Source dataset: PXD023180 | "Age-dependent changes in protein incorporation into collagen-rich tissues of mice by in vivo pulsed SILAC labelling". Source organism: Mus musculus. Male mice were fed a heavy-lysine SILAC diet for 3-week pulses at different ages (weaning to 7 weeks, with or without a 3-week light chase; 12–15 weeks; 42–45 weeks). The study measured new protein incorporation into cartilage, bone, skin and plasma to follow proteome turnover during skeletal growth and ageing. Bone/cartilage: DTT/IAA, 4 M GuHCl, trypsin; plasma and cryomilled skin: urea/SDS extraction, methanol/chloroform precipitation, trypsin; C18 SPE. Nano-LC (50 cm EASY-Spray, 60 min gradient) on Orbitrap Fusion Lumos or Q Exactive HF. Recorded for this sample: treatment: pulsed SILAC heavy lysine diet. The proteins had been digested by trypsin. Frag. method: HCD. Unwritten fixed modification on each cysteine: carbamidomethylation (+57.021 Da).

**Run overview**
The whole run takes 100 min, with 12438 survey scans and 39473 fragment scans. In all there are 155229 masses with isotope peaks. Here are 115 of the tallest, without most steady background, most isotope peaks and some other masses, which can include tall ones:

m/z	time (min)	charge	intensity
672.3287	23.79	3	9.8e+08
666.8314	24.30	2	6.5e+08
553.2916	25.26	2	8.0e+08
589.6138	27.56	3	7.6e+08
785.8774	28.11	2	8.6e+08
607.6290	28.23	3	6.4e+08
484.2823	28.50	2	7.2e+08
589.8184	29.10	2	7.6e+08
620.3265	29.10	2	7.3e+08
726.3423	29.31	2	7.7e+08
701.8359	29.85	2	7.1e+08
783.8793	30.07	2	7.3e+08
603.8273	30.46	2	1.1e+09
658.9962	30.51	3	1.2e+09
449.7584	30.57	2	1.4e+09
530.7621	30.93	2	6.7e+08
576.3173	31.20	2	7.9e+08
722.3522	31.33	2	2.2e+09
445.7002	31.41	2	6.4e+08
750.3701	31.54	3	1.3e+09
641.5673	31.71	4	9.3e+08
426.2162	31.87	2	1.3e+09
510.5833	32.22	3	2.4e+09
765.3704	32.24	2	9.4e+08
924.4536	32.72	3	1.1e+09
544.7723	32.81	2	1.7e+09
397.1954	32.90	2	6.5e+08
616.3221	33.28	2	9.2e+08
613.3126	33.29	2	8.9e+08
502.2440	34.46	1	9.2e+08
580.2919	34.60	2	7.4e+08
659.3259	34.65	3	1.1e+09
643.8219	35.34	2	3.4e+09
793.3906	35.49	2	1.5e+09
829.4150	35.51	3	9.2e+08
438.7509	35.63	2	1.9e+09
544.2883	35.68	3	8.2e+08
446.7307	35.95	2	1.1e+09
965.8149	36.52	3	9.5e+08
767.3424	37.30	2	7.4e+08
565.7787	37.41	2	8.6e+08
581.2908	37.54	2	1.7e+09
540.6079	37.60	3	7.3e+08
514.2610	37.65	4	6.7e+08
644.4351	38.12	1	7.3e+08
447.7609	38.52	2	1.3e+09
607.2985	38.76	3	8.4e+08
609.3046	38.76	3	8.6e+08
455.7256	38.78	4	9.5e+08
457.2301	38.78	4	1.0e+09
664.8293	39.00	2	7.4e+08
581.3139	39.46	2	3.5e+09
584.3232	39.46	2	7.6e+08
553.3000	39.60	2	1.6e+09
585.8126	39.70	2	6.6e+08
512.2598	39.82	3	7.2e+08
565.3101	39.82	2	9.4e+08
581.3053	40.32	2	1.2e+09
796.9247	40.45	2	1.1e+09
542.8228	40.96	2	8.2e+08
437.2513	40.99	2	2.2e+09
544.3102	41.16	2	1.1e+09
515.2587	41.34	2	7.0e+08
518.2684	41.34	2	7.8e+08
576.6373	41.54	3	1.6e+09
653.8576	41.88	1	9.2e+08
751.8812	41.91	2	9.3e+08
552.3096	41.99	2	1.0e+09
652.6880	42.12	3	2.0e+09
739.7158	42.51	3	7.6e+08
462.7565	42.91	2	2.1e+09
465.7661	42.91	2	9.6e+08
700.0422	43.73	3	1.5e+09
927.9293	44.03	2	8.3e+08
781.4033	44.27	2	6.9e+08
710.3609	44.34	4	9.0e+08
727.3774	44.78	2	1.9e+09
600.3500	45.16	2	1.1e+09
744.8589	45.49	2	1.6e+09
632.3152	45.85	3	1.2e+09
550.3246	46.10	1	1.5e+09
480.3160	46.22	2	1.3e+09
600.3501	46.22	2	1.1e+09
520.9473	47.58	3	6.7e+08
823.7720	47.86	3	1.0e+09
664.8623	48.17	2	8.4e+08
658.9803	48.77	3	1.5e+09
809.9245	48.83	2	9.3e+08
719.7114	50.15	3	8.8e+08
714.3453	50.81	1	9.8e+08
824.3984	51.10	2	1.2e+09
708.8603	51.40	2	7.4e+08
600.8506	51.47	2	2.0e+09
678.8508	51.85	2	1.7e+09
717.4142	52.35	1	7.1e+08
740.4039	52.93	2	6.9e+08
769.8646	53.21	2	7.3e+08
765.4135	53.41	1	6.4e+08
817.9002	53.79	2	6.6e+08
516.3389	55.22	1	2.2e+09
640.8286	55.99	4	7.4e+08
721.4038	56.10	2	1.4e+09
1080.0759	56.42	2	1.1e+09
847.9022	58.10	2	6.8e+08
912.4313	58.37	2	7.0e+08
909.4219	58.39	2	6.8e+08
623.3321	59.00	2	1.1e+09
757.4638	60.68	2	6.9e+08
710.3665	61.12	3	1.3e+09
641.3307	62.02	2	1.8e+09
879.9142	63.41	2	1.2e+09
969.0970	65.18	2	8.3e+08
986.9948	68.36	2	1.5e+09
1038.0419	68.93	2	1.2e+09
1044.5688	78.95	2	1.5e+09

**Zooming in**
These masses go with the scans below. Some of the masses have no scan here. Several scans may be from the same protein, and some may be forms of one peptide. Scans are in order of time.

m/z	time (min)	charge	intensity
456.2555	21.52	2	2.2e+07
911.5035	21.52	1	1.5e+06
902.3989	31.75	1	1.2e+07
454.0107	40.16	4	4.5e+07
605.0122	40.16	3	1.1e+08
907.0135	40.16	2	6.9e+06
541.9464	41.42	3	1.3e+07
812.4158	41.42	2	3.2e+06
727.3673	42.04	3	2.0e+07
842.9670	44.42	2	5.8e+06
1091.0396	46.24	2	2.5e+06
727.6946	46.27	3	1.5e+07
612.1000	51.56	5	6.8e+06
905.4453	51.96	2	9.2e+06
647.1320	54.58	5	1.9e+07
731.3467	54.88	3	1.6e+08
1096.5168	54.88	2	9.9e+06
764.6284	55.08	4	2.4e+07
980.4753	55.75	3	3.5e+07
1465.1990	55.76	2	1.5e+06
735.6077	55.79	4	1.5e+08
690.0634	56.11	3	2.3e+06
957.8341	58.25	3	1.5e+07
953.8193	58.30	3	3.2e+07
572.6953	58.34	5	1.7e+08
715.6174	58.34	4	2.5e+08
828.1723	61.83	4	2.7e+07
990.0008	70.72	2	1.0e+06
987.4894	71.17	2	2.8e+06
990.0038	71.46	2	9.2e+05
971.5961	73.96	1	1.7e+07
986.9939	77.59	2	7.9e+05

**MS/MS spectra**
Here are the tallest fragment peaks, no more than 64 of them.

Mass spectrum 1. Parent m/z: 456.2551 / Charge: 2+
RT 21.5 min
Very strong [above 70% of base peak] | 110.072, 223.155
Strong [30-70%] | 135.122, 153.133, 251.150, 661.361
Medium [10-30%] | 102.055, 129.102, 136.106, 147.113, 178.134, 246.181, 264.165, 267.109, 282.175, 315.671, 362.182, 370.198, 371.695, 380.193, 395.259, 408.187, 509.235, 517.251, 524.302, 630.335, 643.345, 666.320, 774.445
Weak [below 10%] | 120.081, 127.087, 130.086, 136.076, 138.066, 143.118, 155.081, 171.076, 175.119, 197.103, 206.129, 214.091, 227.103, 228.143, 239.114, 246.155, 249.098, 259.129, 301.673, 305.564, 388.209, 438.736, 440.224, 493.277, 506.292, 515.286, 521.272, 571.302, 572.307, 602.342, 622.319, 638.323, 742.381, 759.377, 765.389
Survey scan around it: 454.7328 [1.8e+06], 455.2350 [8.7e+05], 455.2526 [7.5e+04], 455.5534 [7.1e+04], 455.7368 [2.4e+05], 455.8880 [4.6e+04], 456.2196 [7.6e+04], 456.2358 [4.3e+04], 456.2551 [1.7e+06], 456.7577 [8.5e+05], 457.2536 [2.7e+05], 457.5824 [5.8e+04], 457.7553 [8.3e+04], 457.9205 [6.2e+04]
Likeliest peptide: HIHELEK(+6)
Probability: 99%
Competing matches: none
Source protein: Myosin-4 (Myh4, Q5SX39) (or a close relative)
Fragment assignments:
  153.133 y1
  282.175 y2
  395.259 y3
  524.302 y4
  661.361 y5
  774.445 y6
  251.150 b2
  388.209 b3
  517.251 b4
  259.129 b4++
  630.335 b5
  315.671 b5++
  759.377 b6
  380.193 b6++
  135.122 y1-H2O
  136.106 y1-NH3
  264.165 y2-H2O
  506.292 y4-H2O
  643.345 y5-H2O
  370.198 b3-H2O
  223.155 a2
  602.342 a5
  239.114 int. HE-CO
  249.098 int. HE-H2O
  267.109 int. HE
  493.277 int. IHEL
  509.235 int. HELE
  102.055 E immonium
  110.072 H immonium

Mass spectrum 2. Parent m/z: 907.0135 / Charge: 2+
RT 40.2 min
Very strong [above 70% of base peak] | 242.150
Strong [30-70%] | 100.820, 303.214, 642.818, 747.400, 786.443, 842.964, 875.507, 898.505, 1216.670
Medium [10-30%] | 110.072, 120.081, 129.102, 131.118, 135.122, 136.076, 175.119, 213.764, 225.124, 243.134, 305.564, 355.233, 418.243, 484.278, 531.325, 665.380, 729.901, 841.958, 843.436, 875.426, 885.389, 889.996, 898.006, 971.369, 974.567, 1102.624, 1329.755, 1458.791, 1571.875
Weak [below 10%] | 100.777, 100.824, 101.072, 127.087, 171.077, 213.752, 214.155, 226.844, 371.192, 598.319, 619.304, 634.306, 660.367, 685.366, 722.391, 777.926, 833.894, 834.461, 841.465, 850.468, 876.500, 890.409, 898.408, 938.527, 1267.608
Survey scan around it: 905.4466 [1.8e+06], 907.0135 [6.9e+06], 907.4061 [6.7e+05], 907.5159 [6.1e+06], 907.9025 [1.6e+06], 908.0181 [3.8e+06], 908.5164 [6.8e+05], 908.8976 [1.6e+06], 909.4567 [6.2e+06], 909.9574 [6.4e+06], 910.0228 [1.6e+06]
Likeliest peptide: IQLELNQVKSEIDRK
Probability: 99%
Competing matches: none
Source protein: Myosin-4 (Myh4, Q5SX39) (or a close relative)
Fragment assignments:
  303.214 y2
  418.243 y3
  531.325 y4
  660.367 y5
  747.400 y6
  974.567 y8
  1102.624 y9
  1216.670 y10
  1329.755 y11
  665.380 y11++
  1458.791 y12
  729.901 y12++
  1571.875 y13
  786.443 y13++
  850.468 y14++
  242.150 b2
  355.233 b3
  484.278 b4
  938.527 b8
  129.102 y1-H2O
  777.926 y13-NH3++
  841.465 y14-H2O++
  841.958 y14-NH3++
  225.124 b2-NH3
  214.155 a2
  898.006 precursor-H2O++
  898.505 precursor-NH3++
  243.134 int. LE
  371.192 int. QLE
  101.072 Q immonium

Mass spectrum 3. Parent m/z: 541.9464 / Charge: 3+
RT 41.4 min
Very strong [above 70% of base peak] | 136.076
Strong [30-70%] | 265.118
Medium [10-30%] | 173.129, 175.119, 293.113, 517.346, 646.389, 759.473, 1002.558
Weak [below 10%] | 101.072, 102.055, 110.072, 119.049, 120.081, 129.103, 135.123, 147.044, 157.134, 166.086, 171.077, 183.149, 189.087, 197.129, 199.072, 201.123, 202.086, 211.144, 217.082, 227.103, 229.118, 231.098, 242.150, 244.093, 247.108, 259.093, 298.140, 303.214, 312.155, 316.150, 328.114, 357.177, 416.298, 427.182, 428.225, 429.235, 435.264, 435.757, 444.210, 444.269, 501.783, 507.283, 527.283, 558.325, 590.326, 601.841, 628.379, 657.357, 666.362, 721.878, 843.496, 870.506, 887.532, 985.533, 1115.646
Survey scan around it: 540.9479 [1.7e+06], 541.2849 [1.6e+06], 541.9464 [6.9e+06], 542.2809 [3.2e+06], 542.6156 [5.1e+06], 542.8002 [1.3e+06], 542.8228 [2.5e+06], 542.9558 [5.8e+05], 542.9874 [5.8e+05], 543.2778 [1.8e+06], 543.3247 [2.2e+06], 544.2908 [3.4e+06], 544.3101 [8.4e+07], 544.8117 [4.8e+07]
Likeliest peptide: YEESLDQLETLKR
Probability: 99%
Competing matches: none
Source protein: Myosin-4 (Myh4, Q5SX39) (or a close relative)
Fragment assignments:
  175.119 y1
  303.214 y2
  416.298 y3
  517.346 y4
  646.389 y5
  759.473 y6
  887.532 y7
  444.269 y7++
  1002.558 y8
  501.783 y8++
  1115.646 y9
  558.325 y9++
  601.841 y10++
  666.362 y11++
  293.113 b2
  628.379 y5-H2O
  870.506 y7-NH3
  435.264 y7-H2O++
  435.757 y7-NH3++
  985.533 y8-NH3
  657.357 y11-H2O++
  721.878 y12-H2O++
  265.118 a2
  173.129 int. SL-CO
  189.087 int. ES-CO
  199.072 int. ES-H2O
  201.123 int. SL
  217.082 int. ES
  229.118 int. LD
  231.098 int. ET
  242.150 int. QL
  244.093 int. DQ
  259.093 int. EE
  298.140 int. SLD-H2O
  316.150 int. SLD
  357.177 int. LDQ
  444.210 int. SLDQ
  101.072 Q immonium
  102.055 E immonium
  136.076 Y immonium

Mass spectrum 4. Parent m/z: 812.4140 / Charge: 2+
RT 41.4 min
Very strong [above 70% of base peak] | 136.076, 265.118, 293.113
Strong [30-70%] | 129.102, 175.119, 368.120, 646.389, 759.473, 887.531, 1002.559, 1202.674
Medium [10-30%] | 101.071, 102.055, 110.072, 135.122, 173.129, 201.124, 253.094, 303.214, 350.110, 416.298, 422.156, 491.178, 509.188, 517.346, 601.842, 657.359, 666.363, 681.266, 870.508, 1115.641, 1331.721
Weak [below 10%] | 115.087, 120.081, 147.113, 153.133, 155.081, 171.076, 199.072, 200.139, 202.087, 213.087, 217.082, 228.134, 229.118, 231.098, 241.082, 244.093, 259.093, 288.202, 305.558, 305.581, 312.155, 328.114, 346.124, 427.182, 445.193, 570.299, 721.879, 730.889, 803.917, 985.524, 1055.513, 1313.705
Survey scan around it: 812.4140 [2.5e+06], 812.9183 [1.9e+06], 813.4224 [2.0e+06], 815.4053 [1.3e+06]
The same neutral mass as scan 3, at another charge and at about the same time. Recurring here: that scan's y4, y5, y6, y7, y8, y9, y10++ and y11++.
Likeliest peptide: YEESLDQLETLKR
Probability: 99%
Competing matches: none
Source protein: Myosin-4 (Myh4, Q5SX39) (or a close relative)
Fragment assignments:
  175.119 y1
  303.214 y2
  416.298 y3
  517.346 y4
  646.389 y5
  759.473 y6
  887.531 y7
  1002.559 y8
  1115.641 y9
  1202.674 y10
  601.842 y10++
  1331.721 y11
  666.363 y11++
  730.889 y12++
  293.113 b2
  422.156 b3
  509.188 b4
  870.508 y7-NH3
  985.524 y8-NH3
  1313.705 y11-H2O
  657.359 y11-H2O++
  721.879 y12-H2O++
  491.178 b4-H2O
  265.118 a2
  173.129 int. SL-CO
  199.072 int. ES-H2O
  201.124 int. SL
  213.087 int. ET-H2O
  217.082 int. ES
  229.118 int. LD
  231.098 int. ET
  241.082 int. EE-H2O
  244.093 int. DQ
  259.093 int. EE
  328.114 int. EES-H2O
  346.124 int. EES
  445.193 int. ESLD
  101.071 Q immonium
  102.055 E immonium
  136.076 Y immonium

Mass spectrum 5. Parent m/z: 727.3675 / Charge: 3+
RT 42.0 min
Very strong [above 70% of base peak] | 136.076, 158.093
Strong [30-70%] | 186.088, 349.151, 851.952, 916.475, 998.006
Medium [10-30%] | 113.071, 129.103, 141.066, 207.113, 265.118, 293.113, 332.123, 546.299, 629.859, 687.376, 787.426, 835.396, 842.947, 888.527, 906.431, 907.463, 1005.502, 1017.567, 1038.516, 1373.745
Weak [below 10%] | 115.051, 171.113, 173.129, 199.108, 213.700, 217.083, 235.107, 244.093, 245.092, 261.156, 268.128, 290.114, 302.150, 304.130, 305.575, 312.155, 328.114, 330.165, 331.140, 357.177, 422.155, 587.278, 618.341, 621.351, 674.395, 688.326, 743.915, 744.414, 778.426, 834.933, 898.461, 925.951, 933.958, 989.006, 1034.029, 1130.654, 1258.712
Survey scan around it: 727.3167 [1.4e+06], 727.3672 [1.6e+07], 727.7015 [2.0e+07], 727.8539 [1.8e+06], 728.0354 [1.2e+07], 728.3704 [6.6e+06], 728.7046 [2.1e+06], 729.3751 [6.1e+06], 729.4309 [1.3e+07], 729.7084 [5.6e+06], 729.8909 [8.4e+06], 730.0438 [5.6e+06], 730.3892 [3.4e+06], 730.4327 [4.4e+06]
Likeliest peptide: NAYEESLDQLETLKRENK
Probability: 99%
Competing matches: none
Source protein: Myosin-4 (Myh4, Q5SX39) (or a close relative)
Fragment assignments:
  261.156 y2
  546.299 y4
  674.395 y5
  888.527 y7
  1017.567 y8
  1130.654 y9
  1258.712 y10
  629.859 y10++
  1373.745 y11
  687.376 y11++
  743.915 y12++
  787.426 y13++
  851.952 y14++
  916.475 y15++
  998.006 y16++
  186.088 b2
  349.151 b3
  129.103 y1-H2O
  621.351 y10-NH3++
  778.426 y13-H2O++
  842.947 y14-H2O++
  907.463 y15-H2O++
  989.006 y16-H2O++
  331.140 b3-H2O
  332.123 b3-NH3
  158.093 a2
  207.113 int. AY-CO
  217.083 int. ES
  235.107 int. AY
  244.093 int. DQ
  265.118 int. YE-CO
  293.113 int. YE
  312.155 int. ESL-H2O
  330.165 int. ESL
  357.177 int. LDQ
  422.155 int. YEE
  136.076 Y immonium
  744.414 y12++ isotope

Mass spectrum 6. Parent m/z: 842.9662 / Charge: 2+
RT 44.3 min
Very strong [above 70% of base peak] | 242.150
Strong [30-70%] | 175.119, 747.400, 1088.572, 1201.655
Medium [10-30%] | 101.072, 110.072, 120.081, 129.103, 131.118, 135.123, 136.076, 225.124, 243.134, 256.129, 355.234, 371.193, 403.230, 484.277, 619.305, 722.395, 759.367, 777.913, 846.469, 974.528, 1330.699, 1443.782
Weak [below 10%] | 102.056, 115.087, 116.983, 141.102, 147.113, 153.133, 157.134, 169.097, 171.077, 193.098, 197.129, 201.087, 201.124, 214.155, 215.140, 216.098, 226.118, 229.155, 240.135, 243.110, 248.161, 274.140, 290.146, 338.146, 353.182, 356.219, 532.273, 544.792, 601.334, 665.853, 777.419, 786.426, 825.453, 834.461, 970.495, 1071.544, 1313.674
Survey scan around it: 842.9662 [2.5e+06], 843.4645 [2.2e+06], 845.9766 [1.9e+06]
Compared with scan 2, the neutral mass is about 128.09 Da lighter. The peaks in common include scan 2's b2, b3 and b4. Shifted by that mass: that scan's y2 to 175.119 (y1 here), y3 to 290.146 (y2 here), y4 to 403.230 (y3 here), y5 to 532.273 (y4 here), y6 to 619.305 (y5 here).
Likeliest peptide: IQLELNQVKSEIDR
Probability: 99%
Competing matches: none
Source protein: Myosin-4 (Myh4, Q5SX39) (or a close relative)
Fragment assignments:
  175.119 y1
  290.146 y2
  403.230 y3
  532.273 y4
  619.305 y5
  747.400 y6
  846.469 y7
  974.528 y8
  1088.572 y9
  544.792 y9++
  1201.655 y10
  601.334 y10++
  1330.699 y11
  665.853 y11++
  1443.782 y12
  722.395 y12++
  786.426 y13++
  242.150 b2
  355.234 b3
  484.277 b4
  1071.544 y9-NH3
  1313.674 y11-NH3
  777.419 y13-H2O++
  777.913 y13-NH3++
  225.124 b2-NH3
  214.155 a2
  215.140 int. LE-CO
  243.110 int. NQ
  243.134 int. LE
  353.182 int. QLE-H2O
  356.219 int. LEL
  371.193 int. QLE
  101.072 Q immonium
  102.056 E immonium

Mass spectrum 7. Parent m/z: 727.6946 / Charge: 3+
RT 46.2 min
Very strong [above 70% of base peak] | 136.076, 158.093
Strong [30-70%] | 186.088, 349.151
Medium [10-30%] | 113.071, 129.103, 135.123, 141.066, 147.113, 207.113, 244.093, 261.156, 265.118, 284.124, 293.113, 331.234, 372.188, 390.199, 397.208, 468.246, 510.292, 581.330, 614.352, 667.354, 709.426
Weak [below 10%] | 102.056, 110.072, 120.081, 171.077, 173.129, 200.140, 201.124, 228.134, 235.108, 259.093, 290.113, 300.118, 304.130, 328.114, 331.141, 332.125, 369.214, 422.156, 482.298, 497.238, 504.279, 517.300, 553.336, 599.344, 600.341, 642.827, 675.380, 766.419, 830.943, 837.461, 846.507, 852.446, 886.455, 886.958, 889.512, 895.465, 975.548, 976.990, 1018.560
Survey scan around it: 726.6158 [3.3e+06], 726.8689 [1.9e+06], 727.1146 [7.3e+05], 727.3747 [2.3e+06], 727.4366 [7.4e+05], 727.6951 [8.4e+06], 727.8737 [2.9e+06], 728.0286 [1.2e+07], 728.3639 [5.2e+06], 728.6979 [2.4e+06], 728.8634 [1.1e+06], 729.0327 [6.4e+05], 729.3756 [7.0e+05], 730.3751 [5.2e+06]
Against scan 5, the neutral mass is about 0.98 Da heavier. The peaks in common include scan 5's b2, b3 and y2. Moved by the same mass, divided by the ion's charge: that scan's y5 to 675.380, y7 to 889.512, y8 to 1018.560, y14++ to 852.446.
Likeliest peptide: NAYEESLDQLETLKR(cit)ENK
Probability: 90%
Competing matches: none
Source protein: Myosin-4 (Myh4, Q5SX39) (or a close relative)
Fragment assignments:
  147.113 y1
  261.156 y2
  390.199 y3
  675.380 y5
  889.512 y7
  1018.560 y8
  852.446 y14++
  186.088 b2
  349.151 b3
  129.103 y1-H2O
  372.188 y3-H2O
  331.141 b3-H2O
  332.125 b3-NH3
  158.093 a2
  173.129 int. SL-CO
  201.124 int. SL
  207.113 int. AY-CO
  235.108 int. AY
  244.093 int. DQ
  259.093 int. EE
  265.118 int. YE-CO
  293.113 int. YE
  422.156 int. YEE
  102.056 E immonium
  136.076 Y immonium

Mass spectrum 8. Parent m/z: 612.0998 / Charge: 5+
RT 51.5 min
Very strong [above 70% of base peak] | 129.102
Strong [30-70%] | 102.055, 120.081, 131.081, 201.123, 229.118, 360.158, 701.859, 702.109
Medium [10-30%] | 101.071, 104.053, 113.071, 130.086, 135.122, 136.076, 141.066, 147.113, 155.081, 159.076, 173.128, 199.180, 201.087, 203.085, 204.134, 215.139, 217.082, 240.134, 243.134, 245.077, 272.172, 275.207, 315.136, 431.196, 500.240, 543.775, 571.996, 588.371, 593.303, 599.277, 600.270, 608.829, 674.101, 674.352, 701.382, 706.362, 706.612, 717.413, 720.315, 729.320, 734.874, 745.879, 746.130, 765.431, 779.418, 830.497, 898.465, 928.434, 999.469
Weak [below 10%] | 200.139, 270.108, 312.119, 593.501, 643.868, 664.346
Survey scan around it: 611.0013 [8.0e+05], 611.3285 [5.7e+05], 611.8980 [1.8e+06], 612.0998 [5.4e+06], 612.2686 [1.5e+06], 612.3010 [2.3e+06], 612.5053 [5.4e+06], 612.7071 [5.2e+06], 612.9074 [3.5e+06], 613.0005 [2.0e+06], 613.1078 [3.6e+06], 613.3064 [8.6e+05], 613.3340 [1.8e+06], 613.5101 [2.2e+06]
Likeliest peptide: KQIDQEKSELQASLEEAEASLEHEEGK at M+1
Probability: 90%
Competing matches: none
Source protein: Myosin-4 (Myh4, Q5SX39)
Fragment assignments:
  147.113 y1
  204.134 y2
  599.277 y5
  928.434 y8
  999.469 y9
  500.240 y9++
  729.320 y13++
  543.775 b9++
  664.346 b11++
  129.102 y1-H2O
  130.086 y1-NH3
  720.315 y13-H2O++
  240.134 b2-NH3
  120.081 b2-H2O++
  101.071 Q immonium
  102.055 E immonium

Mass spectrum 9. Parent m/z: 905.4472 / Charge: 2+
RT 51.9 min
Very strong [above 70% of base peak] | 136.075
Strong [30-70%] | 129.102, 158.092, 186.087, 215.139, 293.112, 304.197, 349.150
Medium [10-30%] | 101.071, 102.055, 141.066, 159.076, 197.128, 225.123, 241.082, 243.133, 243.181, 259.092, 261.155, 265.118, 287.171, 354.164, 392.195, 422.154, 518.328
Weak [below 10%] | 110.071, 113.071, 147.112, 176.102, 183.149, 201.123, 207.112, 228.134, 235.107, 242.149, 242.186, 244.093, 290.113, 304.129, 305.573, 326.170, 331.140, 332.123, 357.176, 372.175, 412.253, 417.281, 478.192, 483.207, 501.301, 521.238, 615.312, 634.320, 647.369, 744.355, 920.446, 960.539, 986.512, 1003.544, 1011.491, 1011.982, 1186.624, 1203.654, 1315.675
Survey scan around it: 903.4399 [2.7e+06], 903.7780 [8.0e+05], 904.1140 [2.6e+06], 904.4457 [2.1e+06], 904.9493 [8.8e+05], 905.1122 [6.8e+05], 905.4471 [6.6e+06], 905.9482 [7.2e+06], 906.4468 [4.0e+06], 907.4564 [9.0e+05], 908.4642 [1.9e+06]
Against scan 7, this peptide measures about 371.18 Da lighter. Recurring here: scan 7's b2 and b3. Moved by the same mass: that scan's y5 to 304.197 (y2 here), y7 to 518.328 (y4 here), y8 to 647.369 (y5 here).
Likeliest peptide: NAYEESLDQLETLKR(cit)
Probability: 90%
Competing matches: none
Source protein: Myosin-4 (Myh4, Q5SX39) (or a close relative)
Fragment assignments:
  176.102 y1
  304.197 y2
  417.281 y3
  518.328 y4
  647.369 y5
  1003.544 y8
  1203.654 y10
  186.087 b2
  349.150 b3
  478.192 b4
  159.076 y1-NH3
  287.171 y2-NH3
  501.301 y4-NH3
  986.512 y8-NH3
  1186.624 y10-NH3
  1315.675 y11-NH3
  331.140 b3-H2O
  332.123 b3-NH3
  158.092 a2
  197.128 int. TL-H2O
  201.123 int. SL
  207.112 int. AY-CO
  215.139 int. TL
  225.123 int. LE-H2O
  235.107 int. AY
  241.082 int. EE-H2O
  242.149 int. QL
  242.186 int. LK
  243.133 int. LE
  244.093 int. DQ
  259.092 int. EE
  265.118 int. YE-CO
  293.112 int. YE
  357.176 int. LDQ
  422.154 int. YEE
  101.071 Q immonium
  102.055 E immonium
  136.075 Y immonium

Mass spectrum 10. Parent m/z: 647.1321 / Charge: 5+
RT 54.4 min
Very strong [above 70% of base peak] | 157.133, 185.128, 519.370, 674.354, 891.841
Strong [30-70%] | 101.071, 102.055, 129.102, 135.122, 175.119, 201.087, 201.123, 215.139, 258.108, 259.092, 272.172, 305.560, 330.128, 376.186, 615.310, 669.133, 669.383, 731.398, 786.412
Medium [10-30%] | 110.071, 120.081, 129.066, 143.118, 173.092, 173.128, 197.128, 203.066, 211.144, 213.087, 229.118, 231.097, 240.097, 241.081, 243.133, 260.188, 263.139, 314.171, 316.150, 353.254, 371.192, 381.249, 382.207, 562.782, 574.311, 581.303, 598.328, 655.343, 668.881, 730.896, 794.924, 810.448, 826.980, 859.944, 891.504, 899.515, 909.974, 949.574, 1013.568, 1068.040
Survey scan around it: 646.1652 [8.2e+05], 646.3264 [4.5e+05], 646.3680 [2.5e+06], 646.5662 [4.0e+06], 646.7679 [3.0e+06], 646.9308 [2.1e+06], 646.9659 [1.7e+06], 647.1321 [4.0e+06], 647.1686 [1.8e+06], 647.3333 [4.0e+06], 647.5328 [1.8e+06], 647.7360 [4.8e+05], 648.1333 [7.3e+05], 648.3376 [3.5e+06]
Likeliest peptide: ENKNLQQEISDLTEQIAEGGKHIHELEK at M+1
Probability: 60%
Competing matches: none
Source protein: Myosin-4 (Myh4, Q5SX39) (or a close relative), if the peptide is right
Fragment assignments:
  655.343 y5
  574.311 y10++
  674.354 y12++
  730.896 y13++
  794.924 y14++
  909.974 y16++
  129.102 y1-H2O
  786.412 y14-NH3++
  581.303 b5-H2O
  102.055 a1
  101.071 Q immonium
  110.071 H immonium
  731.398 y13++ isotope

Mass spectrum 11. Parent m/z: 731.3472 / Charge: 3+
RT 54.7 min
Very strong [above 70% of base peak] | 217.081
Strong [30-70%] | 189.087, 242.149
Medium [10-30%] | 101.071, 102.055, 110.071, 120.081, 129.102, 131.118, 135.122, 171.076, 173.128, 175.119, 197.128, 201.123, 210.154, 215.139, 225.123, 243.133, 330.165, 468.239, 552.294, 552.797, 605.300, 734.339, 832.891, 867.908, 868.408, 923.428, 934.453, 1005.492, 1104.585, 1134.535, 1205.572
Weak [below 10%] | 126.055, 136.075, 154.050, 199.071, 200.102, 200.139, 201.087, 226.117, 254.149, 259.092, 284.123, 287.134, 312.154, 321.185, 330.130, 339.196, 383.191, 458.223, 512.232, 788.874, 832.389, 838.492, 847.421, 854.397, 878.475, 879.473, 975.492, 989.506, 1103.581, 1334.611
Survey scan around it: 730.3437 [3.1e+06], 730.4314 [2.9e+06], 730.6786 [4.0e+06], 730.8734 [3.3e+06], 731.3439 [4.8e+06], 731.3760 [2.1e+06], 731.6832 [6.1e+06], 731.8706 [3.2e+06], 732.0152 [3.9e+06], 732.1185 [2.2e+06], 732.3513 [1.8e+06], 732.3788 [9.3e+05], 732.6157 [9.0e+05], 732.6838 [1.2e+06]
Likeliest peptide: SELQASLEEAEASLEHEEGK(+6)
Probability: 99%
Competing matches: none
Source protein: Myosin-4 (Myh4, Q5SX39)
Fragment assignments:
  210.154 y2
  339.196 y3
  468.239 y4
  605.300 y5
  734.339 y6
  847.421 y7
  934.453 y8
  1005.492 y9
  1134.535 y10
  1205.572 y11
  1334.611 y12
  788.874 y14++
  832.389 y15++
  867.908 y16++
  217.081 b2
  330.165 b3
  458.223 b4
  135.122 y1-H2O
  321.185 y3-H2O
  923.428 y17-NH3++
  199.071 b2-H2O
  312.154 b3-H2O
  512.232 b5-NH3
  189.087 a2
  173.128 int. SL-CO
  200.102 int. QA
  201.087 int. EA
  201.123 int. SL
  215.139 int. EL-CO
  225.123 int. EL-H2O
  242.149 int. LQ
  243.133 int. EL
  259.092 int. EE
  287.134 int. QAS
  330.130 int. EEA
  101.071 Q immonium
  102.055 E immonium
  110.071 H immonium
  832.891 y15++ isotope
  868.408 y16++ isotope

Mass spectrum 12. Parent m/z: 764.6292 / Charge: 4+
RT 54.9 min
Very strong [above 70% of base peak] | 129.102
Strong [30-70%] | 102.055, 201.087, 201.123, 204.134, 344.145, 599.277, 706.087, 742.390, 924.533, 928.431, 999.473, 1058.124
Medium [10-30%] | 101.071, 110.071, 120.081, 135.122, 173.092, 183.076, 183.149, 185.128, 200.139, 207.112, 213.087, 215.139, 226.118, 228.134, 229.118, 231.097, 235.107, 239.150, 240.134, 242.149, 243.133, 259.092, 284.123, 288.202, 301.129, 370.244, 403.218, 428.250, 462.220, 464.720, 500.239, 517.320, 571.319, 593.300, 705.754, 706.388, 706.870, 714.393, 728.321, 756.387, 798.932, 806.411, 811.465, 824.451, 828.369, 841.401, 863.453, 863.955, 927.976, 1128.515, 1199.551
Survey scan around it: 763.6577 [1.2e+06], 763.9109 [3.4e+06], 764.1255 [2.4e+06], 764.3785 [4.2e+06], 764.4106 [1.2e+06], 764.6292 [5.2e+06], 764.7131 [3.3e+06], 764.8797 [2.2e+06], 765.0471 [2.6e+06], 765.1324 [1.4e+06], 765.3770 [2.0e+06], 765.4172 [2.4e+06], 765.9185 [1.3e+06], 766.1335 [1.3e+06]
Likeliest peptide: KQIDQEKSELQASLEEAEASLEHEEGK
Probability: 90%
Competing matches: none
Source protein: Myosin-4 (Myh4, Q5SX39)
Fragment assignments:
  204.134 y2
  462.220 y4
  599.277 y5
  728.321 y6
  841.401 y7
  928.431 y8
  464.720 y8++
  999.473 y9
  500.239 y9++
  1128.515 y10
  1199.551 y11
  370.244 b3
  129.102 y1-H2O
  239.150 b2-H2O
  240.134 b2-NH3
  120.081 b2-H2O++
  101.071 Q immonium
  102.055 E immonium
  110.071 H immonium

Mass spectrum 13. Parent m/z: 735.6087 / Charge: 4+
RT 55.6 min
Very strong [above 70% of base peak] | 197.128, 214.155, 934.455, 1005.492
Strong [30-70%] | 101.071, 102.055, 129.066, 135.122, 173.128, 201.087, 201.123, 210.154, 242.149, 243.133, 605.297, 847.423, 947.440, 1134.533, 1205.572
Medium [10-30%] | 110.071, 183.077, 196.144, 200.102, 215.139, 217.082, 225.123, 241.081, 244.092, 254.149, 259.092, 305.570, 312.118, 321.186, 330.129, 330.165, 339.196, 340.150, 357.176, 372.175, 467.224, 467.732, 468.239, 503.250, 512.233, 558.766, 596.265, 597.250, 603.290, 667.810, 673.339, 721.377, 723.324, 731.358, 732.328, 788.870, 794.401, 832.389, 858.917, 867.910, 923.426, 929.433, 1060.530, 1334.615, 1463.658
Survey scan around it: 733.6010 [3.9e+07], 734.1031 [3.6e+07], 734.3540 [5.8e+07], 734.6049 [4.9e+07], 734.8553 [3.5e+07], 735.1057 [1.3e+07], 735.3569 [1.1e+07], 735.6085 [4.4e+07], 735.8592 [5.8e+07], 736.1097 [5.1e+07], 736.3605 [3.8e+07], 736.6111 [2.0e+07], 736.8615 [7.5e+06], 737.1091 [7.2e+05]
Compared with scan 11, the neutral mass is about 747.39 Da heavier. Recurring here: that scan's y8, y9, y10, y11, y12, y14++, y15++ and y16++.
Likeliest peptide: QIDQEK(+6)SELQASLEEAEASLEHEEGK(+6)
Probability: 99%
Competing matches: none
Source protein: Myosin-4 (Myh4, Q5SX39)
Fragment assignments:
  210.154 y2
  339.196 y3
  468.239 y4
  605.297 y5
  847.423 y7
  934.455 y8
  467.732 y8++
  1005.492 y9
  503.250 y9++
  1134.533 y10
  1205.572 y11
  603.290 y11++
  1334.615 y12
  667.810 y12++
  1463.658 y13
  732.328 y13++
  788.870 y14++
  832.389 y15++
  867.910 y16++
  242.149 b2
  357.176 b3
  135.122 y1-H2O
  321.186 y3-H2O
  558.766 y10-H2O++
  723.324 y13-H2O++
  923.426 y17-NH3++
  225.123 b2-NH3
  340.150 b3-NH3
  467.224 b4-H2O
  596.265 b5-H2O
  597.250 b5-NH3
  947.440 b8-NH3
  1060.530 b9-NH3
  673.339 b12-H2O++
  794.401 b14-H2O++
  858.917 b15-H2O++
  101.071 a1
  214.155 a2
  173.128 int. SL-CO
  183.077 int. EA-H2O
  200.102 int. QA
  201.087 int. EA
  201.123 int. SL
  215.139 int. EL-CO
  217.082 int. SE
  241.081 int. EE-H2O
  243.133 int. EL
  244.092 int. DQ
  259.092 int. EE
  312.118 int. EEA-H2O
  330.129 int. EEA
  330.165 int. SEL
  372.175 int. LEE
  102.055 E immonium
  110.071 H immonium

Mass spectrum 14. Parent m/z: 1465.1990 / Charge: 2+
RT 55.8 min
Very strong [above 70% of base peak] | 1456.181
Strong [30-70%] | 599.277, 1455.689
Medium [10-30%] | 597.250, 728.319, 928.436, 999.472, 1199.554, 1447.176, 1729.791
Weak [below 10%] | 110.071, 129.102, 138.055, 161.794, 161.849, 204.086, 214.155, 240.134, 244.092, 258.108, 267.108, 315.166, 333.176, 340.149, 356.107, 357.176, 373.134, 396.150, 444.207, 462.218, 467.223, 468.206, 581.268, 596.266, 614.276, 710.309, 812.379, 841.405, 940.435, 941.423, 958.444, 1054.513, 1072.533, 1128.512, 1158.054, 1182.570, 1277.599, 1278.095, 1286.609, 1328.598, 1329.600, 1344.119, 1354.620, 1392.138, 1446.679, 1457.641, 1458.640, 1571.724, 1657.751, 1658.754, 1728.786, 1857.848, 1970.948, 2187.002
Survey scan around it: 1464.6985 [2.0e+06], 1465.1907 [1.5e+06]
Likeliest peptide: QIDQEKSELQ(deam)ASLEEAEASLEHEEGK at M+1
Probability: 60%
Competing matches: QIDQEKSELQASLEEAEASLEHEEGK at M+2, 30%
Source protein: Myosin-4 (Myh4, Q5SX39)
Fragment assignments, taking the likeliest candidate:
  333.176 y3
  462.218 y4
  599.277 y5
  728.319 y6
  841.405 y7
  928.436 y8
  999.472 y9
  1128.512 y10
  1199.554 y11
  1328.598 y12
  1457.641 y13
  1657.751 y15
  1728.786 y16
  1857.848 y17
  2187.002 y20
  1158.054 y21++
  1286.609 y23++
  1344.119 y24++
  357.176 b3
  614.276 b5
  958.444 b8
  1729.791 b15
  129.102 y1-H2O
  315.166 y3-H2O
  444.207 y4-H2O
  581.268 y5-H2O
  710.309 y6-H2O
  1277.599 y23-H2O++
  1278.095 y23-NH3++
  1392.138 y25-NH3++
  340.149 b3-NH3
  467.223 b4-H2O
  468.206 b4-NH3
  596.266 b5-H2O
  597.250 b5-NH3
  812.379 b7-NH3
  940.435 b8-H2O
  941.423 b8-NH3
  1054.513 b9-NH3
  1182.570 b10-H2O
  1354.620 b24-NH3++
  214.155 a2
  1455.689 precursor-H2O++
  1456.181 precursor-NH3++
  244.092 int. DQ
  258.108 int. QE
  267.108 int. EH
  373.134 int. DQE
  396.150 int. EHE
  110.071 H immonium
  1329.600 y12 isotope
  1458.640 y13 isotope
  1658.754 y15 isotope

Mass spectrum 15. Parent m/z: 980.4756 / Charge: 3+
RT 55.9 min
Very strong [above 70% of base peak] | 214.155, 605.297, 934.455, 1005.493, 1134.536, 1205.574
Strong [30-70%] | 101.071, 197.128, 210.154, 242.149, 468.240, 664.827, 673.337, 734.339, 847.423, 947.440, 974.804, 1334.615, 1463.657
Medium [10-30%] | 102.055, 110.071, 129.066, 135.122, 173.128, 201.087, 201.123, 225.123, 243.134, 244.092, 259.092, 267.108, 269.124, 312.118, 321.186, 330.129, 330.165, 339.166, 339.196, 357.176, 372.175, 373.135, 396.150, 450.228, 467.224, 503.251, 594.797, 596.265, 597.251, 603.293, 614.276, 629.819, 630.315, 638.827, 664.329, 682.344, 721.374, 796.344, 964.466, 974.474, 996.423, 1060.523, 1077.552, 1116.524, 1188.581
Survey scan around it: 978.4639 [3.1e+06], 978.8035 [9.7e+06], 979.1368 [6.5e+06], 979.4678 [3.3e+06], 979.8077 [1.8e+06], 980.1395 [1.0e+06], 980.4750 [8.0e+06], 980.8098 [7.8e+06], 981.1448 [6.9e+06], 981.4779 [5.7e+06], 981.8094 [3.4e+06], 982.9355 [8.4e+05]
The same neutral mass as scan 13, at another charge and at about the same time. Recurring here: scan 13's y8, y9, y9++, y10, y11, y11++, y12 and y13.
Likeliest peptide: QIDQEK(+6)SELQASLEEAEASLEHEEGK(+6)
Probability: 99%
Competing matches: none
Source protein: Myosin-4 (Myh4, Q5SX39)
Fragment assignments:
  210.154 y2
  339.196 y3
  468.240 y4
  605.297 y5
  734.339 y6
  847.423 y7
  934.455 y8
  1005.493 y9
  503.251 y9++
  1134.536 y10
  1205.574 y11
  603.293 y11++
  1334.615 y12
  1463.657 y13
  242.149 b2
  357.176 b3
  614.276 b5
  964.466 b8
  1077.552 b9
  638.827 b11++
  682.344 b12++
  135.122 y1-H2O
  321.186 y3-H2O
  450.228 y4-H2O
  1116.524 y10-H2O
  225.123 b2-NH3
  339.166 b3-H2O
  467.224 b4-H2O
  596.265 b5-H2O
  597.251 b5-NH3
  947.440 b8-NH3
  1060.523 b9-NH3
  1188.581 b10-NH3
  594.797 b10-NH3++
  629.819 b11-H2O++
  630.315 b11-NH3++
  673.337 b12-H2O++
  101.071 a1
  214.155 a2
  974.474 precursor-H2O+++
  974.804 precursor-NH3+++
  173.128 int. SL-CO
  201.087 int. EA
  201.123 int. SL
  243.134 int. EL
  244.092 int. DQ
  259.092 int. EE
  267.108 int. EH
  312.118 int. EEA-H2O
  330.129 int. EEA
  330.165 int. SEL
  372.175 int. LEE
  373.135 int. DQE
  396.150 int. EHE
  102.055 E immonium
  110.071 H immonium

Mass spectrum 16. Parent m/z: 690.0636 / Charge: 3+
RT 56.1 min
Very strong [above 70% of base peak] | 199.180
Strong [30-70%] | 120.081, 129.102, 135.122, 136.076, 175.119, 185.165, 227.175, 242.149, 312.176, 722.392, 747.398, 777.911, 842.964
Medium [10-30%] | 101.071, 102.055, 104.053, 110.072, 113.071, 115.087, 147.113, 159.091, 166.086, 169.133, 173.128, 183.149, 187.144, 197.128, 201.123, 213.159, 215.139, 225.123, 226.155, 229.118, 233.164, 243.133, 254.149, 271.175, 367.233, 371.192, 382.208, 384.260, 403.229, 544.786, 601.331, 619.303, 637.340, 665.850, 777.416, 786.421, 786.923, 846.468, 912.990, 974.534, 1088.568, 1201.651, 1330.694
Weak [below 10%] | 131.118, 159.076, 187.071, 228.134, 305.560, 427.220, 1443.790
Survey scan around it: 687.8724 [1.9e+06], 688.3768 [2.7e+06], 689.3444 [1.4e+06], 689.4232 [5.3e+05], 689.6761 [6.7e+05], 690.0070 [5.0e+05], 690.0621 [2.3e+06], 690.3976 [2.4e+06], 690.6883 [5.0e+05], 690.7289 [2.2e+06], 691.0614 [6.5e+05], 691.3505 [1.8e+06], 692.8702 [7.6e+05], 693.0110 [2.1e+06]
Likeliest peptide: ILRIQLELNQVKSEIDR at M+1
Probability: 55%
Competing matches: ILRIQ(deam)LELNQVKSEIDR, 35%
Source protein: Myosin-4 (Myh4, Q5SX39) (or a close relative)
Fragment assignments, taking the likeliest candidate:
  175.119 y1
  403.229 y3
  619.303 y5
  747.398 y6
  846.468 y7
  974.534 y8
  1088.568 y9
  544.786 y9++
  1201.651 y10
  601.331 y10++
  1330.694 y11
  665.850 y11++
  1443.790 y12
  722.392 y12++
  786.421 y13++
  842.964 y14++
  227.175 b2
  777.416 y13-H2O++
  777.911 y13-NH3++
  199.180 a2
  371.192 int. QLE
  101.071 Q immonium
  102.055 E immonium
  786.923 y13++ isotope

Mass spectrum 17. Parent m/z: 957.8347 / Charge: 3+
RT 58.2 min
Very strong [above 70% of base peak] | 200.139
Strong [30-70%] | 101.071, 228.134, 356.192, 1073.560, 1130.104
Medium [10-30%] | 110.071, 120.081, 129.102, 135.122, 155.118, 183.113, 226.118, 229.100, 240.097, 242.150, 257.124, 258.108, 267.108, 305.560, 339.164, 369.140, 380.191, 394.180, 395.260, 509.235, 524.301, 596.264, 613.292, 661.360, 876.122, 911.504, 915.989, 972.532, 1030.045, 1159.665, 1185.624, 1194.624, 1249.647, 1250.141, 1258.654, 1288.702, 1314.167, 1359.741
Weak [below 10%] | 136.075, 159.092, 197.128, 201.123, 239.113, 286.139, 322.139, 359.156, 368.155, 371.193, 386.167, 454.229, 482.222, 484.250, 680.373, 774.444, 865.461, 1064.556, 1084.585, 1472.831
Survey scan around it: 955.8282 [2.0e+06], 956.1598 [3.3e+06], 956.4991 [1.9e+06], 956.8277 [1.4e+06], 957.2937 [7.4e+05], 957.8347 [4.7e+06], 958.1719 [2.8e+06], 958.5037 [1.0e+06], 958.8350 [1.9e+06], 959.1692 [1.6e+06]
Relative to scan 1, the neutral mass is about 1959.99 Da heavier. The peaks in common include that scan's y3, y4, y5 and y6.
Likeliest peptide: NLQQEISDLTEQIAEGGK(+6)HIHELEK(+6)
Probability: 99%
Competing matches: none
Source protein: Myosin-4 (Myh4, Q5SX39) (or a close relative)
Fragment assignments:
  395.260 y3
  524.301 y4
  661.360 y5
  774.444 y6
  911.504 y7
  1159.665 y10
  1288.702 y11
  1359.741 y12
  680.373 y12++
  1472.831 y13
  865.461 y15++
  915.989 y16++
  972.532 y17++
  1030.045 y18++
  1073.560 y19++
  1130.104 y20++
  1194.624 y21++
  1258.654 y22++
  228.134 b2
  356.192 b3
  484.250 b4
  613.292 b5
  135.122 y1-H2O
  1064.556 y19-H2O++
  1185.624 y21-H2O++
  1249.647 y22-H2O++
  1250.141 y22-NH3++
  1314.167 y23-NH3++
  339.164 b3-NH3
  596.264 b5-NH3
  200.139 a2
  183.113 int. IS-H2O
  201.123 int. IS
  239.113 int. HE-CO
  240.097 int. QE-H2O
  242.150 int. LQ
  257.124 int. QQ
  258.108 int. QE
  267.108 int. HE
  359.156 int. TEQ
  368.155 int. QQE-H2O
  371.193 int. QEI
  380.191 int. IHE
  386.167 int. QQE
  509.235 int. HELE
  101.071 Q immonium
  110.071 H immonium

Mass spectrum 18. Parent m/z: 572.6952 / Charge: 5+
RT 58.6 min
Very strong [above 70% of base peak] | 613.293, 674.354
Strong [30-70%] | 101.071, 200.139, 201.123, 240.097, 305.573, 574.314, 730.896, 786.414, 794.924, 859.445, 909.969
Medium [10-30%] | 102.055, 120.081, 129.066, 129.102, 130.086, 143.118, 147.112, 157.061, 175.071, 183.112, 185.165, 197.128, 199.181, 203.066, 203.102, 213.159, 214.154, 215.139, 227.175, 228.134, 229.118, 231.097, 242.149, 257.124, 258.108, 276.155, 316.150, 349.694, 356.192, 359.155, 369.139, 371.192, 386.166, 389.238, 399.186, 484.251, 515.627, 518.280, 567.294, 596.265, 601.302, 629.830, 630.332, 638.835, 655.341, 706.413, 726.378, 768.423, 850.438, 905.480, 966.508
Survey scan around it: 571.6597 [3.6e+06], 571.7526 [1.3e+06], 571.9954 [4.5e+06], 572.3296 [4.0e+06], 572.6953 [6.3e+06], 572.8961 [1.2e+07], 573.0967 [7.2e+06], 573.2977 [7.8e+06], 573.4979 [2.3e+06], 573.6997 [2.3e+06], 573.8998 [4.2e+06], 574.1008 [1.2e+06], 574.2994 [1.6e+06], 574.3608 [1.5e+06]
Compared with scan 17, this peptide measures about 12.04 Da lighter. The peaks in common include scan 17's b2, b3, b4 and b5. Moved by the same mass, divided by the ion's charge: that scan's y12++ to 674.354, y15++ to 859.445, y16++ to 909.969, y17++ to 966.508.
Likeliest peptide: NLQQEISDLTEQIAEGGKHIHELEK
Probability: 99%
Competing matches: none
Source protein: Myosin-4 (Myh4, Q5SX39) (or a close relative)
Fragment assignments:
  147.112 y1
  276.155 y2
  389.238 y3
  518.280 y4
  655.341 y5
  768.423 y6
  905.480 y7
  574.314 y10++
  638.835 y11++
  674.354 y12++
  730.896 y13++
  794.924 y14++
  859.445 y15++
  909.969 y16++
  966.508 y17++
  228.134 b2
  356.192 b3
  484.251 b4
  613.293 b5
  726.378 b6
  129.102 y1-H2O
  130.086 y1-NH3
  629.830 y11-H2O++
  786.414 y14-NH3++
  850.438 y15-H2O++
  596.265 b5-NH3
  200.139 a2
  175.071 int. SD-CO
  183.112 int. IS-H2O
  197.128 int. LT-H2O
  201.123 int. IS
  203.066 int. SD
  203.102 int. TE-CO
  214.154 int. LQ-CO
  215.139 int. LT
  229.118 int. DL
  231.097 int. TE
  240.097 int. QE-H2O
  242.149 int. LQ
  257.124 int. QQ
  258.108 int. QE
  316.150 int. ISD
  359.155 int. TEQ
  371.192 int. QEI
  386.166 int. QQE
  101.071 Q immonium
  102.055 E immonium
  630.332 y11-H2O++ isotope

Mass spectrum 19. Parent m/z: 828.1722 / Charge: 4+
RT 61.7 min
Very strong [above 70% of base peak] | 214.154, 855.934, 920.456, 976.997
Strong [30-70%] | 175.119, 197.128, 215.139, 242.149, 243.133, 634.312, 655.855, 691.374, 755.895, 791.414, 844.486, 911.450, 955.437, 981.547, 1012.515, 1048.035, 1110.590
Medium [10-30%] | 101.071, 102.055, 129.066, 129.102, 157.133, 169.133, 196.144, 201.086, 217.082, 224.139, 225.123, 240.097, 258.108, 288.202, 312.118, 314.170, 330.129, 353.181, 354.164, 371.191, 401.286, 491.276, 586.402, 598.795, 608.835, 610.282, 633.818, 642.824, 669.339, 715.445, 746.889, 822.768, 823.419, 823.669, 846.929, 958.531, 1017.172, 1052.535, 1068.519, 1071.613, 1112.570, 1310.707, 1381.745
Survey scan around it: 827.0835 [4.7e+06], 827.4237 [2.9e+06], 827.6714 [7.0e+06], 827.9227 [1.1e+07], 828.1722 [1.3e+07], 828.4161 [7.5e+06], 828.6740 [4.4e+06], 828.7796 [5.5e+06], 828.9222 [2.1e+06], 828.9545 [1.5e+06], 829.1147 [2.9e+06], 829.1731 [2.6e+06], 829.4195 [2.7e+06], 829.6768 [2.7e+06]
Likeliest peptide: QIDQEKSELQASLEEAEASLEHEEGKILR
Probability: 90%
Competing matches: none
Source protein: Myosin-4 (Myh4, Q5SX39)
Fragment assignments:
  175.119 y1
  288.202 y2
  401.286 y3
  586.402 y5
  715.445 y6
  844.486 y7
  981.547 y8
  491.276 y8++
  1110.590 y9
  1310.707 y11
  655.855 y11++
  1381.745 y12
  691.374 y12++
  755.895 y13++
  791.414 y14++
  855.934 y15++
  920.456 y16++
  976.997 y17++
  242.149 b2
  746.889 y13-H2O++
  846.929 y15-H2O++
  911.450 y16-H2O++
  224.139 b2-H2O
  225.123 b2-NH3
  101.071 a1
  214.154 a2
  823.669 precursor-H2O++++
  201.086 int. EA
  215.139 int. EL-CO
  217.082 int. SE
  240.097 int. QE-H2O
  243.133 int. EL
  258.108 int. QE
  312.118 int. EEA-H2O
  330.129 int. EEA
  353.181 int. ELQ-H2O
  371.191 int. ELQ
  102.055 E immonium

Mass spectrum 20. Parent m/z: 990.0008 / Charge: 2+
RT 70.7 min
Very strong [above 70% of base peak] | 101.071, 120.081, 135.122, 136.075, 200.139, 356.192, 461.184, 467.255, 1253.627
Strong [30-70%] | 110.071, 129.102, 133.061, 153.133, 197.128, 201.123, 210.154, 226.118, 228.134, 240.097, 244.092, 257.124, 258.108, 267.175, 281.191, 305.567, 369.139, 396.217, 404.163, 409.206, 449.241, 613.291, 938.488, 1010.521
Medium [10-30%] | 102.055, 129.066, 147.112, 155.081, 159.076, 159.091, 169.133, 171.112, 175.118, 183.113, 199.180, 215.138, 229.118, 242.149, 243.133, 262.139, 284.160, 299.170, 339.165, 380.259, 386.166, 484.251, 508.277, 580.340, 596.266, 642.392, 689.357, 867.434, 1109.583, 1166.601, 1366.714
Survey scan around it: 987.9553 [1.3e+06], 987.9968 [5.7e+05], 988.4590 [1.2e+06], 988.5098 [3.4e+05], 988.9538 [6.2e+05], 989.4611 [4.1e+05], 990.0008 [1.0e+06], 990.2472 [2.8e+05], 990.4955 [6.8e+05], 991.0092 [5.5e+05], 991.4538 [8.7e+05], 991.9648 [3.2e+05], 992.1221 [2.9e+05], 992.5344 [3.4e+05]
Compared with scan 17, the neutral mass is about 892.50 Da lighter. Shared peaks include that scan's b2, b3, b4 and b5. Moved by the same mass: scan 17's y10 to 267.175 (y3 here), y11 to 396.217 (y4 here), y12 to 467.255 (y5 here), y13 to 580.340 (y6 here).
Likeliest peptide: NLQQEISDLTEQIAEGGK(+6)
Probability: 99%
Competing matches: none
Source protein: Myosin-4 (Myh4, Q5SX39) (or a close relative)
Fragment assignments:
  153.133 y1
  210.154 y2
  267.175 y3
  396.217 y4
  467.255 y5
  580.340 y6
  938.488 y9
  1166.601 y11
  1253.627 y12
  1366.714 y13
  228.134 b2
  356.192 b3
  484.251 b4
  613.291 b5
  135.122 y1-H2O
  449.241 y5-H2O
  867.434 y16-H2O++
  339.165 b3-NH3
  596.266 b5-NH3
  200.139 a2
  240.097 int. AEG-H2O
  244.092 int. EGG
  258.108 int. AEG
  386.166 int. QQE
  101.071 Q immonium
  102.055 E immonium

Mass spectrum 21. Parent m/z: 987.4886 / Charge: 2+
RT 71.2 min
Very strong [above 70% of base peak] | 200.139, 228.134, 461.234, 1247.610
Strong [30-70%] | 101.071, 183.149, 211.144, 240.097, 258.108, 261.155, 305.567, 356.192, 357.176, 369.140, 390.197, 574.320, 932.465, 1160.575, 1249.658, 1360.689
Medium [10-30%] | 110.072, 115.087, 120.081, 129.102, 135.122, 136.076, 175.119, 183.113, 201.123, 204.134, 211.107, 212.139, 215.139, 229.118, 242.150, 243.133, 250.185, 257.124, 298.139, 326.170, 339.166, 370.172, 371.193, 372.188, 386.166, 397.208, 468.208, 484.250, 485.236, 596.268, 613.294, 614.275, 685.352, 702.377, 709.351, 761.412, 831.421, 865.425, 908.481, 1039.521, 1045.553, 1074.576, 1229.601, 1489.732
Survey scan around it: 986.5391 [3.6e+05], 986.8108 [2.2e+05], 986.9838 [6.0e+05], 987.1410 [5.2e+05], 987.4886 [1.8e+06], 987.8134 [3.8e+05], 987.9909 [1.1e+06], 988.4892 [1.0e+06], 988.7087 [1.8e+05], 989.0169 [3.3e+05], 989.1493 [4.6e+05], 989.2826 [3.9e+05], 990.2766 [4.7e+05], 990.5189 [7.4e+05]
Likeliest peptide: NLQQ(deam)EISDLTEQIAEGGK
Probability: 45%
Competing matches: N(deam)LQQEISDLTEQIAEGGK, 25%; NLQ(deam)QEISDLTEQIAEGGK, 20%
Source protein: Myosin-4 (Myh4, Q5SX39) (or a close relative)
Fragment assignments, taking the likeliest candidate:
  204.134 y2
  261.155 y3
  390.197 y4
  461.234 y5
  574.320 y6
  702.377 y7
  831.421 y8
  932.465 y9
  1045.553 y10
  1160.575 y11
  1247.610 y12
  1360.689 y13
  1489.732 y14
  228.134 b2
  356.192 b3
  485.236 b4
  614.275 b5
  129.102 y1-H2O
  372.188 y4-H2O
  685.352 y7-NH3
  1229.601 y12-H2O
  211.107 b2-NH3
  339.166 b3-NH3
  468.208 b4-NH3
  596.268 b5-H2O
  709.351 b6-H2O
  200.139 a2
  183.113 int. IS-H2O
  201.123 int. IS
  215.139 int. LT
  229.118 int. DL
  242.150 int. LQ
  243.133 int. EI
  258.108 int. QQ(deam)
  371.193 int. LQQ(deam)
  101.071 Q immonium

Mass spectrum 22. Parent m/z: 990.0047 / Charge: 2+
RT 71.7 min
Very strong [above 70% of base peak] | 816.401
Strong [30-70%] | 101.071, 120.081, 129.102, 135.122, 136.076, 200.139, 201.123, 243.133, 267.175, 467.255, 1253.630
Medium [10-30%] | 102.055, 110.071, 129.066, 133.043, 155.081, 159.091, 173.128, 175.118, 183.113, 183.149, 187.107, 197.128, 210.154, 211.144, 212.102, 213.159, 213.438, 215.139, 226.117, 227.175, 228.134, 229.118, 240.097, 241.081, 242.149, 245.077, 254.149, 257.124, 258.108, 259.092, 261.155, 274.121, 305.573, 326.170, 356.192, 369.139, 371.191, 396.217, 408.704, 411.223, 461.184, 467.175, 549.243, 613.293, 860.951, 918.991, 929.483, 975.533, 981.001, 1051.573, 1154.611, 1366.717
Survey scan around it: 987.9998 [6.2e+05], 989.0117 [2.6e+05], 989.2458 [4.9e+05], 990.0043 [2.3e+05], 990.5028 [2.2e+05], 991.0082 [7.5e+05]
Same precursor as scan 20. The peaks in common include scan 20's b3, b5, y2, y3, y4, y5, y12 and y13.
Likeliest peptide: NLQQEISDLTEQIAEGGK(+6)
Probability: 99%
Competing matches: none
Source protein: Myosin-4 (Myh4, Q5SX39) (or a close relative)
Fragment assignments:
  210.154 y2
  267.175 y3
  396.217 y4
  467.255 y5
  1051.573 y10
  1253.630 y12
  1366.717 y13
  228.134 b2
  356.192 b3
  613.293 b5
  135.122 y1-H2O
  200.139 a2
  981.001 precursor-H2O++
  101.071 Q immonium
  102.055 E immonium

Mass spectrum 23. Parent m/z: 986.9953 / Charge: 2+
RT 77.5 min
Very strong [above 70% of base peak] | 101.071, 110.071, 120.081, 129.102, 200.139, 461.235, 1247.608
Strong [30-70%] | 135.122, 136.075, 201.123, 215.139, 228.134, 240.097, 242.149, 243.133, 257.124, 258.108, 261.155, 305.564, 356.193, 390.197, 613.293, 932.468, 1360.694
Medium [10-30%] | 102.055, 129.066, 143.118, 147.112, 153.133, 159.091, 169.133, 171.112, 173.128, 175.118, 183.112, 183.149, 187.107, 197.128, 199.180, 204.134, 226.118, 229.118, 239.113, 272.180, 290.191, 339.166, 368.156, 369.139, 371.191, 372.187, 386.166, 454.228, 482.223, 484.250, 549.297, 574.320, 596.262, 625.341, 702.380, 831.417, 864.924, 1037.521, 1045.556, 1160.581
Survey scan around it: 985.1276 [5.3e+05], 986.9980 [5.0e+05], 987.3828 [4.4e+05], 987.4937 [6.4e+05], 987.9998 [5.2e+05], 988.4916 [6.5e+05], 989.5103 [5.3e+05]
Against scan 20, the neutral mass is about 6.01 Da lighter. Recurring here: that scan's b2, b3, b4 and b5. Shifted by that mass: scan 20's y4 to 390.197, y5 to 461.235, y6 to 574.320, y9 to 932.468, y11 to 1160.581.
Likeliest peptide: NLQQEISDLTEQIAEGGK
Probability: 99%
Competing matches: none
Source protein: Myosin-4 (Myh4, Q5SX39) (or a close relative)
Fragment assignments:
  147.112 y1
  204.134 y2
  261.155 y3
  390.197 y4
  461.235 y5
  574.320 y6
  702.380 y7
  831.417 y8
  932.468 y9
  1045.556 y10
  1160.581 y11
  1247.608 y12
  1360.694 y13
  228.134 b2
  356.193 b3
  484.250 b4
  613.293 b5
  129.102 y1-H2O
  187.107 y2-NH3
  372.187 y4-H2O
  864.924 y16-NH3++
  339.166 b3-NH3
  596.262 b5-NH3
  200.139 a2
  240.097 int. AEG-H2O
  258.108 int. AEG
  368.156 int. QQE-H2O
  371.191 int. QEI
  386.166 int. QQE
  101.071 Q immonium
  102.055 E immonium

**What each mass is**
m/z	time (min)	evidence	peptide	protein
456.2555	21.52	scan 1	HIHELEK(+6)	Myh4 (or a close relative)
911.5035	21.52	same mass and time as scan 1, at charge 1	HIHELEK(+6)	Myh4 (or a close relative)
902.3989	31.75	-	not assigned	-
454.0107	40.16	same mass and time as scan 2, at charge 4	IQLELNQVKSEIDRK	Myh4 (or a close relative)
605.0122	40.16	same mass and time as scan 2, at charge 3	IQLELNQVKSEIDRK	Myh4 (or a close relative)
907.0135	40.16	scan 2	IQLELNQVKSEIDRK	Myh4 (or a close relative)
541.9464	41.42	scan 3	YEESLDQLETLKR	Myh4 (or a close relative)
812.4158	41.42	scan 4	YEESLDQLETLKR	Myh4 (or a close relative)
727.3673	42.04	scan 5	NAYEESLDQLETLKRENK	Myh4 (or a close relative)
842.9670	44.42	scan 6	IQLELNQVKSEIDR	Myh4 (or a close relative)
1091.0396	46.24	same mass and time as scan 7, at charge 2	NAYEESLDQLETLKR(cit)ENK	Myh4 (or a close relative)
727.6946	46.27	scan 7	NAYEESLDQLETLKR(cit)ENK	Myh4 (or a close relative)
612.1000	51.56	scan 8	KQIDQEKSELQASLEEAEASLEHEEGK at M+1	Myh4
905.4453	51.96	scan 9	NAYEESLDQLETLKR(cit)	Myh4 (or a close relative)
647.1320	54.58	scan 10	ENKNLQQEISDLTEQIAEGGKHIHELEK at M+1 (uncertain)	Myh4 (or a close relative), if the peptide is right
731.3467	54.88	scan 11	SELQASLEEAEASLEHEEGK(+6)	Myh4
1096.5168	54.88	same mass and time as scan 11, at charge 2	SELQASLEEAEASLEHEEGK(+6)	Myh4
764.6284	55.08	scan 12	KQIDQEKSELQASLEEAEASLEHEEGK	Myh4
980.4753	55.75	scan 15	QIDQEK(+6)SELQASLEEAEASLEHEEGK(+6)	Myh4
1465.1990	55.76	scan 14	QIDQEKSELQ(deam)ASLEEAEASLEHEEGK at M+1 (uncertain)	Myh4
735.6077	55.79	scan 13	QIDQEK(+6)SELQASLEEAEASLEHEEGK(+6)	Myh4
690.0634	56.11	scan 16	ILRIQLELNQVKSEIDR at M+1 (uncertain)	Myh4 (or a close relative)
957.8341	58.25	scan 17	NLQQEISDLTEQIAEGGK(+6)HIHELEK(+6)	Myh4 (or a close relative)
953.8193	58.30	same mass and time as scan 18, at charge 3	NLQQEISDLTEQIAEGGKHIHELEK	Myh4 (or a close relative)
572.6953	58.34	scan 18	NLQQEISDLTEQIAEGGKHIHELEK	Myh4 (or a close relative)
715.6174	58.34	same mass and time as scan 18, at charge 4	NLQQEISDLTEQIAEGGKHIHELEK	Myh4 (or a close relative)
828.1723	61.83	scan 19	QIDQEKSELQASLEEAEASLEHEEGKILR	Myh4
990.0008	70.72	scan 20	NLQQEISDLTEQIAEGGK(+6)	Myh4 (or a close relative)
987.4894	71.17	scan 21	NLQQ(deam)EISDLTEQIAEGGK (site uncertain)	Myh4 (or a close relative)
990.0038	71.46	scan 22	NLQQEISDLTEQIAEGGK(+6)	Myh4 (or a close relative)
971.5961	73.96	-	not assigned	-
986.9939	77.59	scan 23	NLQQEISDLTEQIAEGGK	Myh4 (or a close relative)

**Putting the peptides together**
- Scans 1, 2, 3, 4, 5, 6, 7, 8, 9, 11, 12, 13, 14, 15, 16, 17, 18, 19, 20, 21, 22 and 23: 13 peptides of Myosin-4 (Myh4, Q5SX39). These scans cover residues 1490-1532 and 1535-1579 of its 1939 residues. 9 of the peptides could also come from a close relative. Scan 10 may belong here too.